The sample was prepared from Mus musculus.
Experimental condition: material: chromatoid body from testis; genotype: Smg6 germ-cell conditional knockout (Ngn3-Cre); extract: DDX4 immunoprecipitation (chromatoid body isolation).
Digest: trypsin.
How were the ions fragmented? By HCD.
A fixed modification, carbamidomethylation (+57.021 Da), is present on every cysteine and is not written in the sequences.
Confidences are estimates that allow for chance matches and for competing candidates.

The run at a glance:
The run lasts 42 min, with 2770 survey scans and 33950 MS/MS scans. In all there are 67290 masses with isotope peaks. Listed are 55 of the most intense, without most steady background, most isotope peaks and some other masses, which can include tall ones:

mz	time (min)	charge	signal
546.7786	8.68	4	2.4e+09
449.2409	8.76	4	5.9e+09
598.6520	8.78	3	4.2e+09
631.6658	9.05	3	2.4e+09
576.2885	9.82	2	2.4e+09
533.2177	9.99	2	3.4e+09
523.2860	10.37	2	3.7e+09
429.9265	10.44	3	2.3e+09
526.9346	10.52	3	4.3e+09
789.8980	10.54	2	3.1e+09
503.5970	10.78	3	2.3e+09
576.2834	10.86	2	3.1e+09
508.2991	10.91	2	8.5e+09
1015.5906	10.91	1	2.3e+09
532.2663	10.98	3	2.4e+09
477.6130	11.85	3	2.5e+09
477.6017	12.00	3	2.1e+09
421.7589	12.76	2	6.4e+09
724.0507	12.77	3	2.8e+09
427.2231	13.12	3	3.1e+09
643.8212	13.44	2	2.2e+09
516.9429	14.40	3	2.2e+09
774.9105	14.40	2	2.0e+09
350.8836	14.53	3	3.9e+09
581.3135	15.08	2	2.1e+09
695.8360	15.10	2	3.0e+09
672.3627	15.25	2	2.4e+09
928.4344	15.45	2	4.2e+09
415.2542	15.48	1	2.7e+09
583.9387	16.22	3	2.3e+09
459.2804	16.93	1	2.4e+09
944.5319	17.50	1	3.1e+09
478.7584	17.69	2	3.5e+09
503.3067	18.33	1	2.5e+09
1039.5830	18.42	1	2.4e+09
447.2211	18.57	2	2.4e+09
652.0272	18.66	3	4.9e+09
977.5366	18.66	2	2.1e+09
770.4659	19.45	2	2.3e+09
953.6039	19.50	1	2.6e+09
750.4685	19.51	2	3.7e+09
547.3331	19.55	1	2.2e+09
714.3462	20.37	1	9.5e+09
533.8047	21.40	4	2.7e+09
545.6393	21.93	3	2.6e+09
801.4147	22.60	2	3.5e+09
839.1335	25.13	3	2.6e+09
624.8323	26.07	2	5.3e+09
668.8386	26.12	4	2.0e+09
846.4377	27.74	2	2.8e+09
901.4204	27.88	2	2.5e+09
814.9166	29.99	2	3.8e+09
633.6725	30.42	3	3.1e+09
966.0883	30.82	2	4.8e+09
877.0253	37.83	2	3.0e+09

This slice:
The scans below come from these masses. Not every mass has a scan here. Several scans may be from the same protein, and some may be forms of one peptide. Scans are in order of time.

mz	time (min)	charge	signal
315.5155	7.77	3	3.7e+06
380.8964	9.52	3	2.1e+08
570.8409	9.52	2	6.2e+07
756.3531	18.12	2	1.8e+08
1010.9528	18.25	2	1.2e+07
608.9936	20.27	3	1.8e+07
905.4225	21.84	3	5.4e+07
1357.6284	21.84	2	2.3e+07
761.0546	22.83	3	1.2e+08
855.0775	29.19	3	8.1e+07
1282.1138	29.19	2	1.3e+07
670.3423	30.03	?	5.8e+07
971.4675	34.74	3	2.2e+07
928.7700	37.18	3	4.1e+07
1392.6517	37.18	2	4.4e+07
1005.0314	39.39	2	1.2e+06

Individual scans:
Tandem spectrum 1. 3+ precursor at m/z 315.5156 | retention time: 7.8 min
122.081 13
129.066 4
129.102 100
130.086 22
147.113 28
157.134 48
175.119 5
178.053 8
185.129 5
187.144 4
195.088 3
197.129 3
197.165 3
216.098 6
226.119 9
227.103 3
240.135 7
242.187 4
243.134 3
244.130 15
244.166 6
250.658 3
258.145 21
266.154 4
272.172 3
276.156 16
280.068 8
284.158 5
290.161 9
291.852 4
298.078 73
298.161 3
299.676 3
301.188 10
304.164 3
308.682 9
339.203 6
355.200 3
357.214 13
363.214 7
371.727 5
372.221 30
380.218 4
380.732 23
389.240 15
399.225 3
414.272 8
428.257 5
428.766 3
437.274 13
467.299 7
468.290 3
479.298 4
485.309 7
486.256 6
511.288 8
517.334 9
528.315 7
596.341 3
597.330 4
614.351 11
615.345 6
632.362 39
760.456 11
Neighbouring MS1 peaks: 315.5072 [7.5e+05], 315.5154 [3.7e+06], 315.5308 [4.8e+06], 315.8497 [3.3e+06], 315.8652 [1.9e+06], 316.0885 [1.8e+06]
Candidates, best first:
1. NTIHGFKK (strong, 90%)
Source protein: Heat shock 70 kDa protein 4L (Hspa4l, P48722)
Fragment matches:
129.102 → y1-H2O
130.086 → y1-NH3
147.113 → y1
216.098 → b2
301.188 → a3
308.682 → y5^2
479.298 → y4
Further peaks fit a co-eluting peptide: ALKDKIEK, 3+, precursor 315.53. Ions: b2 185.129, y2 276.156, y3 389.240, y4 517.334, y5 632.362, y6 760.456

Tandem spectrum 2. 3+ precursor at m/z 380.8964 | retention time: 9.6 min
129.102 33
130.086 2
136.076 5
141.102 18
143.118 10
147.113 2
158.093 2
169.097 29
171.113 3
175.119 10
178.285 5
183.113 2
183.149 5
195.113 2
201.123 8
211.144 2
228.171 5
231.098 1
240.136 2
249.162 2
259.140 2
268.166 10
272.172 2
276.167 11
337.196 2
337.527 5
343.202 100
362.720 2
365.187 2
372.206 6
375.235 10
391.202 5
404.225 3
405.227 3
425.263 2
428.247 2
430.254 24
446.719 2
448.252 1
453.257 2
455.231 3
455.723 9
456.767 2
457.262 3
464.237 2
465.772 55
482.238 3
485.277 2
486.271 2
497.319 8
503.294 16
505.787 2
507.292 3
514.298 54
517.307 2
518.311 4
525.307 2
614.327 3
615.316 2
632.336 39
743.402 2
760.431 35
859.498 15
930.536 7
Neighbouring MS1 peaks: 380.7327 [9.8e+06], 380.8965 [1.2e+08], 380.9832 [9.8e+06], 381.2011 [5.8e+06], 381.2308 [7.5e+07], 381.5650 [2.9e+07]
Candidates, best first:
1. IPAVKEQVTR (very strong, 99%)
Source protein: Heat shock 70 kDa protein 4L (Hspa4l, P48722)
Fragment matches:
141.102 → int(PA-CO)
143.118 → int(AV-CO)
158.093 → y1-NH3
169.097 → int(PA)
171.113 → int(AV)
175.119 → y1
183.113 → int(VT-H2O)
183.149 → a2
201.123 → int(VT)
211.144 → b2
228.171 → int(VK)
259.140 → y2-NH3
268.166 → int(PAV)
276.167 → y2
343.202 → y9^3
372.206 → y6-NH3^2
375.235 → y3
428.247 → int(AVKE)
430.254 → y7^2
456.767 → y8-H2O^2
457.262 → y8-NH3^2
465.772 → y8^2
486.271 → y4-NH3
503.294 → y4
505.787 → y9-NH3^2
514.298 → y9^2
525.307 → int(PAVKE)
614.327 → y5-H2O
615.316 → y5-NH3
632.336 → y5
743.402 → y6-NH3
760.431 → y6
859.498 → y7
930.536 → y8

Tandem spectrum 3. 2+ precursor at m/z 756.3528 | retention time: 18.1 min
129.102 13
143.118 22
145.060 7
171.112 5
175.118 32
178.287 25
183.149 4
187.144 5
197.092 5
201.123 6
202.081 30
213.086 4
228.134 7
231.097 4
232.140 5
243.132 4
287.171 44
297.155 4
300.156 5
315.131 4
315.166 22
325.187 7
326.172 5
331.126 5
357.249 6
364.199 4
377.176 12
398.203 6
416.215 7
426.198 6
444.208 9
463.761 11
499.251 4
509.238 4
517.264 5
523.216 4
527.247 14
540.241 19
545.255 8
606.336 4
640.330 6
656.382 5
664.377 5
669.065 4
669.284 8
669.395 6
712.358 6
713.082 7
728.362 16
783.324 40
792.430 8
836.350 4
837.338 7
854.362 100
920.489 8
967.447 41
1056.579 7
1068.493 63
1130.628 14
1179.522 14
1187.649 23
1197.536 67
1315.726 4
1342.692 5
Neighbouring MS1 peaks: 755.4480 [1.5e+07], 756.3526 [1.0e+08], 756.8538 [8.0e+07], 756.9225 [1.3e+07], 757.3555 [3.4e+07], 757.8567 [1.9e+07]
Candidates, best first:
1. SGGIETIANEYSDR (very strong, 99%)
Source protein: Heat shock 70 kDa protein 4L (Hspa4l, P48722)
Fragment matches:
143.118 → int(GI-CO)
145.060 → b2
171.112 → int(GI)
175.118 → y1
202.081 → b3
213.086 → int(ET-H2O)
228.134 → int(GGI)
231.097 → int(ET)
243.132 → int(IE)
287.171 → a4
297.155 → b4-H2O
300.156 → int(GIE)
315.131 → int(ANE)
315.166 → b4
377.176 → y3
416.215 → a5
426.198 → b5-H2O
444.208 → b5
517.264 → a6
523.216 → y4-NH3
527.247 → b6-H2O
540.241 → y4
545.255 → b6
640.330 → b7-H2O
669.284 → y5
783.324 → y6
836.350 → y7-H2O
837.338 → y7-NH3
854.362 → y7
967.447 → y8
1068.493 → y9
1179.522 → y10-H2O
1197.536 → y10

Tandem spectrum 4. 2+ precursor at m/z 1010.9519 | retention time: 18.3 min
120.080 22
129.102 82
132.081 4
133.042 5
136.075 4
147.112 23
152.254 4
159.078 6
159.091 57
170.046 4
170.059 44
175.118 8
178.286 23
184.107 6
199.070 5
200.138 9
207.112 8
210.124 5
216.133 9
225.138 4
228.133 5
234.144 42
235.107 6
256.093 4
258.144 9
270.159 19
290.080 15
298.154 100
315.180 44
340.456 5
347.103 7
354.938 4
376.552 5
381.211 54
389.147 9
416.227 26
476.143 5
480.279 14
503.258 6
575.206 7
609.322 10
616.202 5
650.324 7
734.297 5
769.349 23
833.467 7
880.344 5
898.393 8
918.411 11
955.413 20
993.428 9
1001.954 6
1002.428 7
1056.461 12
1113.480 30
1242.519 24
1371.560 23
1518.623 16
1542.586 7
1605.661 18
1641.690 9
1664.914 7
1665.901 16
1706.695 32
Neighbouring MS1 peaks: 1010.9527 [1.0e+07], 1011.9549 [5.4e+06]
Candidates, best first:
1. WKTSFEEGTGECEVFSK (very strong, 99%)
Source protein: Heat shock 70 kDa protein 4L (Hspa4l, P48722)
Fragment matches:
120.080 → imm F
129.102 → y1-H2O
133.042 → imm C(cam)
147.112 → y1
159.091 → imm W
207.112 → int(SF-CO)
216.133 → y2-H2O
234.144 → y2
235.107 → int(SF)
290.080 → int(EC)
298.154 → b2-NH3
315.180 → b2
347.103 → int(GEC)
381.211 → y3
389.147 → int(CEV)
416.227 → b3
476.143 → int(GECE)
480.279 → y4
503.258 → b4
609.322 → y5
650.324 → b5
769.349 → y6
898.393 → y7
955.413 → y8
1002.428 → precursor-NH3^2
1056.461 → y9
1113.480 → y10
1242.519 → y11
1371.560 → y12
1518.623 → y13
1605.661 → y14
1706.695 → y15

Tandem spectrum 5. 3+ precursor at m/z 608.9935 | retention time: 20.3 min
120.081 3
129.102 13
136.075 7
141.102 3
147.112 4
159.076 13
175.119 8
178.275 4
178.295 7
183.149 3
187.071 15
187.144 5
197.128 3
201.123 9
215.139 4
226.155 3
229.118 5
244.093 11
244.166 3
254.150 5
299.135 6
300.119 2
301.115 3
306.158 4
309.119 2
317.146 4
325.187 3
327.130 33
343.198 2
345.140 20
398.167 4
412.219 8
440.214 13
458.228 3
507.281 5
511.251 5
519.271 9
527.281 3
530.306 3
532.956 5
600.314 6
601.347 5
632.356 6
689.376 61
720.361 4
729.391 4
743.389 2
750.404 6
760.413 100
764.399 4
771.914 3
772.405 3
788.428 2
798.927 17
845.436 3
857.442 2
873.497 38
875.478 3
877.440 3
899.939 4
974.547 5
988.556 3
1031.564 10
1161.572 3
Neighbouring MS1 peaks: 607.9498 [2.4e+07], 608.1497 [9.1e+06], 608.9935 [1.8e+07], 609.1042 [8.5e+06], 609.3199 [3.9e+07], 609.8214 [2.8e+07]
Candidates, best first:
1. VEPPLKSVMDQANLQR (strong, 90%)
Source protein: Heat shock 70 kDa protein 4L (Hspa4l, P48722)
Fragment matches:
175.119 → y1
201.123 → a2
229.118 → b2
530.306 → y4
532.956 → y14^3
601.347 → y5
729.391 → y6
750.404 → y13^2
798.927 → y14^2
1161.572 → y10

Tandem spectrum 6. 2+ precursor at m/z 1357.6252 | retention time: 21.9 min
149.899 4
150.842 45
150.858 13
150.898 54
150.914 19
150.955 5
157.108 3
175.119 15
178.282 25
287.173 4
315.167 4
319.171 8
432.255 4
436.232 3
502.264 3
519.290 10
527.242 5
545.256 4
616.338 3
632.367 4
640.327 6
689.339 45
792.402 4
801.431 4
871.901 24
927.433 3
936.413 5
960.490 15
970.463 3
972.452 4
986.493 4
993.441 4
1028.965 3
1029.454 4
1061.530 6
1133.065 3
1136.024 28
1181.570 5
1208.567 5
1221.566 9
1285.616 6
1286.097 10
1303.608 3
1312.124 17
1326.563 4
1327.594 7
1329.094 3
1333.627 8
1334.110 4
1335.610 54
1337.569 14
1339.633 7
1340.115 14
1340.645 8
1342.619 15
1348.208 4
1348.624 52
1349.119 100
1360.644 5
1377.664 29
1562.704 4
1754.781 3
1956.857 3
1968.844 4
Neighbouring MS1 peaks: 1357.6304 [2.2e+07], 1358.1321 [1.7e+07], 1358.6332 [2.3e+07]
Relative to scan 3, this peptide measures about 1202.54 Da heavier. Recurring here: that scan's b4, b6 and y1.
Candidates, best first:
1. SGGIETIANEYSDRCTPACISLGSR (very strong, 99%)
Source protein: Heat shock 70 kDa protein 4L (Hspa4l, P48722)
Fragment matches:
157.108 → y1-H2O
175.119 → y1
287.173 → a4
315.167 → b4
319.171 → y3
432.255 → y4
502.264 → y5-NH3
519.290 → y5
527.242 → b6-H2O
545.256 → b6
632.367 → y6
640.327 → b7-H2O
689.339 → y12^2
792.402 → y7
871.901 → y15^2
936.413 → y16^2
960.490 → y9
972.452 → b10
993.441 → y17^2
1028.965 → y18^2
1061.530 → y10
1136.024 → y20^2
1221.566 → y11
1285.616 → y23^2
1337.569 → b13
1348.624 → precursor-H2O^2
1349.119 → precursor-NH3^2
1360.644 → y12-NH3
1377.664 → y12
1562.704 → y14-NH3
1754.781 → b16
1968.844 → y17-NH3

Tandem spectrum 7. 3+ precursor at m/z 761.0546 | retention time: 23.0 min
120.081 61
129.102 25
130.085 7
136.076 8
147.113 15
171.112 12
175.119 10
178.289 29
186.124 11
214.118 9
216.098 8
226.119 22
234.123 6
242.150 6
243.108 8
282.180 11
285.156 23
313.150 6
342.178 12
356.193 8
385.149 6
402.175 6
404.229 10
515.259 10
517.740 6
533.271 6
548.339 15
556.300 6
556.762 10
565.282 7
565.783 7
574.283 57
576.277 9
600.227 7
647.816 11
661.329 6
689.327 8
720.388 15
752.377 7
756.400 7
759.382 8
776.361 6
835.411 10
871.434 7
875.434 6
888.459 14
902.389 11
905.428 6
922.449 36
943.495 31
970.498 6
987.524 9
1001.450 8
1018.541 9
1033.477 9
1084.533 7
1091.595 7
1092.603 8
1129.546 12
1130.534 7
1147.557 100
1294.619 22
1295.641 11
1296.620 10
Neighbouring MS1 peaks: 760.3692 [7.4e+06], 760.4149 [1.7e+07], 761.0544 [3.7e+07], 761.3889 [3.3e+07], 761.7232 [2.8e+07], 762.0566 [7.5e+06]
Candidates, best first:
1. IGNFTIQNVFPQSDGDSSKVK (very strong, 99%)
Source protein: Heat shock 70 kDa protein 4L (Hspa4l, P48722)
Fragment matches:
120.081 → imm F
129.102 → y1-H2O
130.085 → y1-NH3
147.113 → y1
171.112 → b2
186.124 → int(NV-CO)
214.118 → int(NV)
216.098 → int(QS)
226.119 → int(PQ)
242.150 → int(IQ)
243.108 → int(QN)
285.156 → b3
313.150 → int(PQS)
342.178 → int(QNV)
356.193 → int(IQN)
515.259 → b5-H2O
533.271 → b5
548.339 → y5
565.282 → y11-H2O^2
565.783 → y11-H2O^2 iso1
574.283 → y11^2
600.227 → int(PQSDGD)
647.816 → y12^2
720.388 → y7
756.400 → b7-H2O
835.411 → y8
871.434 → b8-NH3
888.459 → b8
905.428 → y9-NH3
922.449 → y9
970.498 → b9-NH3
987.524 → b9
1033.477 → y10-NH3
1084.533 → y20^2
1129.546 → y11-H2O
1130.534 → y11-NH3
1147.557 → y11
1294.619 → y12

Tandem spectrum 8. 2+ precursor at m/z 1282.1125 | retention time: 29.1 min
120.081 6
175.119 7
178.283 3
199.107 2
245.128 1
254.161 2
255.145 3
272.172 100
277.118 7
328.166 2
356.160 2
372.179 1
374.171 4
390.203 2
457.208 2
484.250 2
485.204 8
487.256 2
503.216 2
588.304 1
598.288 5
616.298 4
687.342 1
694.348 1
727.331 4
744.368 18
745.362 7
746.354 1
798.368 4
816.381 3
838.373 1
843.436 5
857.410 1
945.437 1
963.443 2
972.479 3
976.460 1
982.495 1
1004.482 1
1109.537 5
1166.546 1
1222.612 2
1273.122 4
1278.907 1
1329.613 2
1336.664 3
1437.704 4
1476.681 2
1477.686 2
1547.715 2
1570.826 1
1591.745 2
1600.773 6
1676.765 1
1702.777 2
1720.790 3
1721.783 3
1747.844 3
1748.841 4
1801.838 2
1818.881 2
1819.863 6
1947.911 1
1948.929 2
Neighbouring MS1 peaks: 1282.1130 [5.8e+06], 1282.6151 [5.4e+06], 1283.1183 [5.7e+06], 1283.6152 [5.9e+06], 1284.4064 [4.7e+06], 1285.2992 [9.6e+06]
Candidates, best first:
1. EPFELEAFYTNLHEVPYPDPR (very strong, 99%)
Source protein: Heat shock 70 kDa protein 4L (Hspa4l, P48722)
Fragment matches:
120.081 → imm F
175.119 → y1
199.107 → a2
245.128 → int(PF)
254.161 → y2-H2O
255.145 → y2-NH3
272.172 → y2
277.118 → int(FE)
356.160 → b3-H2O
372.179 → int(ELE)
374.171 → b3
390.203 → int(FEL)
484.250 → y4
485.204 → b4-H2O
487.256 → int(PFEL)
503.216 → b4
588.304 → a5
598.288 → b5-H2O
616.298 → b5
727.331 → b6-H2O
744.368 → y6
798.368 → b7-H2O
816.381 → b7
843.436 → y7
945.437 → b8-H2O
963.443 → b8
972.479 → y8
1109.537 → y9
1222.612 → y10
1336.664 → y11
1437.704 → y12
1591.745 → b13
1600.773 → y13
1702.777 → b14-H2O
1720.790 → b14
1721.783 → b14 iso1
1747.844 → y14
1748.841 → y14 iso1
1801.838 → b15-H2O
1818.881 → y15
1819.863 → b15
1947.911 → y16
1948.929 → y16 iso1

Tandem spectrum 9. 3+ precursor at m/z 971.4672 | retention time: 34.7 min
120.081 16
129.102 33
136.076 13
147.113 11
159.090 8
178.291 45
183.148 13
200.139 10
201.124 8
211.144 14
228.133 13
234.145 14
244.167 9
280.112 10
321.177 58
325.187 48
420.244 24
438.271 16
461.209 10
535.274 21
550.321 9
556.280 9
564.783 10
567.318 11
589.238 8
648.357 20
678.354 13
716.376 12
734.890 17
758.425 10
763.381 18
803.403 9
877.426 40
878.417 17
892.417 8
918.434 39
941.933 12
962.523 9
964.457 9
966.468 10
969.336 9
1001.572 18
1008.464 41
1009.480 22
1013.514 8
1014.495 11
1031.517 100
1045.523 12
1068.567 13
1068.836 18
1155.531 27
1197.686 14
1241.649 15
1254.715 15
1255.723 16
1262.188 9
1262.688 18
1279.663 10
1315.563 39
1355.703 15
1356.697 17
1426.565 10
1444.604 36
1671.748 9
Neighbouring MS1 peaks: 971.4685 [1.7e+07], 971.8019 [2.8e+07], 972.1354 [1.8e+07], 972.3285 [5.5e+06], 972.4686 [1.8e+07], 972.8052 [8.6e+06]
Candidates, best first:
1. KLMSANASDLPLNIECFMNDLDVSSK (very strong, 99%)
Source protein: Heat shock 70 kDa protein 4L (Hspa4l, P48722)
Fragment matches:
120.081 → imm F
129.102 → y1-H2O
147.113 → y1
183.148 → int(LP-CO)
200.139 → int(LN-CO)
211.144 → int(LP)
228.133 → int(LN)
234.145 → y2
321.177 → y3
325.187 → int(PLN)
420.244 → y4
438.271 → int(LPLN)
535.274 → y5
556.280 → b11-NH3^2
564.783 → b11^2
648.357 → y6
678.354 → b13^2
716.376 → b7
734.890 → b14^2
763.381 → y7
803.403 → b8
877.426 → y8
918.434 → b9
1008.464 → y9
1009.480 → b18-H2O^2
1013.514 → b10-H2O
1014.495 → b10-NH3
1031.517 → b10
1155.531 → y10
1241.649 → b12
1315.563 → y11
1355.703 → b13
1356.697 → b13 iso1
1444.604 → y12
1671.748 → y14

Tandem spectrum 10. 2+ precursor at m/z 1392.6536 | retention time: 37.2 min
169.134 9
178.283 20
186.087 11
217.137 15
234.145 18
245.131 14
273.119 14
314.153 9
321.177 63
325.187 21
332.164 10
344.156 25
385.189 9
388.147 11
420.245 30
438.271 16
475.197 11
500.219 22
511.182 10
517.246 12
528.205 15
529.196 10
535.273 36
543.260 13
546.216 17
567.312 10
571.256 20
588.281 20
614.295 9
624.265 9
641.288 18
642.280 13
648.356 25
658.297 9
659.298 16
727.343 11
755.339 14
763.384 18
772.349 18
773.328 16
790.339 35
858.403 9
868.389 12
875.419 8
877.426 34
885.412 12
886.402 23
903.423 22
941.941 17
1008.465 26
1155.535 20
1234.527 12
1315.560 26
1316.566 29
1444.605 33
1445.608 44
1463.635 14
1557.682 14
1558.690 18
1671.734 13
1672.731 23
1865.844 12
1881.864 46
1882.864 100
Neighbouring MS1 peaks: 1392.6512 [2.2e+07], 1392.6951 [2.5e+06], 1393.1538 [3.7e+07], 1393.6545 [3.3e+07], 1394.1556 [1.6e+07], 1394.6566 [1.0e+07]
Compared with scan 9, the neutral mass is about 128.09 Da lighter. Recurring here: that scan's y6, y7, y8, y9, y10, y11, y12 and y14. Shifted by that mass: scan 9's b7 to 588.281 (b6 here), b9 to 790.339 (b8 here), b10 to 903.423 (b9 here).
Candidates, best first:
1. LMSANASDLPLNIECFMNDLDVSSK (very strong, 99%)
Source protein: Heat shock 70 kDa protein 4L (Hspa4l, P48722)
Fragment matches:
186.087 → int(AN)
217.137 → a2
234.145 → y2
245.131 → b2
273.119 → int(SAN)
314.153 → b3-H2O
321.177 → y3
325.187 → int(PLN)
332.164 → b3
344.156 → int(SANA)
385.189 → b4-H2O
388.147 → int(NASD)
420.245 → y4
438.271 → int(LPLN)
500.219 → b5-NH3
517.246 → b5
535.273 → y5
567.312 → int(PLNIE)
571.256 → b6-NH3
588.281 → b6
648.356 → y6
727.343 → int(PLNIEC)
763.384 → y7
790.339 → b8
877.426 → y8
885.412 → b9-H2O
886.402 → b9-NH3
903.423 → b9
1008.465 → y9
1155.535 → y10
1315.560 → y11
1316.566 → y11 iso1
1444.605 → y12
1445.608 → y12 iso1
1557.682 → y13
1558.690 → y13 iso1
1671.734 → y14
1672.731 → y14 iso1
1881.864 → y16
1882.864 → y16 iso1

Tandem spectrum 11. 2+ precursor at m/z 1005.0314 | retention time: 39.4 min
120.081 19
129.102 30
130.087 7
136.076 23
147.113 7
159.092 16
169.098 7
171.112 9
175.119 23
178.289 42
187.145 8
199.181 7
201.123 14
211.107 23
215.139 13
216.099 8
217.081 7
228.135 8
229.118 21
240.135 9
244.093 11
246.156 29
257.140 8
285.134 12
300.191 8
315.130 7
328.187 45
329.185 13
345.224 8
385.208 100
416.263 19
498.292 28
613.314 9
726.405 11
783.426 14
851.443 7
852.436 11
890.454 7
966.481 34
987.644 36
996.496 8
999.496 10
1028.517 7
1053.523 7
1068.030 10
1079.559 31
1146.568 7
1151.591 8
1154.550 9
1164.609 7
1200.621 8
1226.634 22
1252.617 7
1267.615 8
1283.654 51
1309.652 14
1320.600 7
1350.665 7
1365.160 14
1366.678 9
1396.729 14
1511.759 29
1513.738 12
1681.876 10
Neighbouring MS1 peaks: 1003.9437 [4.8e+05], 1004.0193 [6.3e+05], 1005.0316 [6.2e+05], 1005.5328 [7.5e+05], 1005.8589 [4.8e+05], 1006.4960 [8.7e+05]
Candidates, best first:
1. [Acetyl]-SVVGIDLGFLNCYIAVAR (very strong, 99%)
Source protein: Heat shock 70 kDa protein 4L (Hspa4l, P48722)
Fragment matches:
120.081 → imm F
136.076 → imm Y
171.112 → int(GI)
175.119 → y1
201.123 → a2
211.107 → b2-H2O
228.135 → int(LN)
229.118 → b2
246.156 → y2
300.191 → a3
328.187 → b3
345.224 → y3
385.208 → b4
416.263 → y4
498.292 → b5
613.314 → b6
726.405 → b7
783.426 → b8
852.436 → y7
966.481 → y8
1079.559 → y9
1226.634 → y10
1283.654 → y11
1396.729 → y12
1511.759 → y13
1681.876 → y15

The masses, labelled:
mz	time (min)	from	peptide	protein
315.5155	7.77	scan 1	NTIHGFKK	Hspa4l
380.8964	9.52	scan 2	IPAVKEQVTR	Hspa4l
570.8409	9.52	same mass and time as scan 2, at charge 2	IPAVKEQVTR	Hspa4l
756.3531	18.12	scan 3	SGGIETIANEYSDR	Hspa4l
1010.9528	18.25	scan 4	WKTSFEEGTGECEVFSK	Hspa4l
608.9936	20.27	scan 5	VEPPLKSVMDQANLQR	Hspa4l
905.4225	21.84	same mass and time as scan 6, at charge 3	SGGIETIANEYSDRCTPACISLGSR	Hspa4l
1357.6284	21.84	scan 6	SGGIETIANEYSDRCTPACISLGSR	Hspa4l
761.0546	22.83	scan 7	IGNFTIQNVFPQSDGDSSKVK	Hspa4l
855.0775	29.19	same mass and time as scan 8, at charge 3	EPFELEAFYTNLHEVPYPDPR	Hspa4l
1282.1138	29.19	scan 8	EPFELEAFYTNLHEVPYPDPR	Hspa4l
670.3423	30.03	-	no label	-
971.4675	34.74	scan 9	KLMSANASDLPLNIECFMNDLDVSSK	Hspa4l
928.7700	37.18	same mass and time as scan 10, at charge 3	LMSANASDLPLNIECFMNDLDVSSK	Hspa4l
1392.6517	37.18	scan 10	LMSANASDLPLNIECFMNDLDVSSK	Hspa4l
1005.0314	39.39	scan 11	[Acetyl]-SVVGIDLGFLNCYIAVAR	Hspa4l

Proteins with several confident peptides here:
- Scans 1, 2, 3, 4, 5, 6, 7, 8, 9, 10 and 11: 11 peptides of Heat shock 70 kDa protein 4L (Hspa4l, P48722). These scans cover residues 2-44, 62-69, 275-300, 317-332, 347-356, 406-422 and 438-479 of its 838 residues.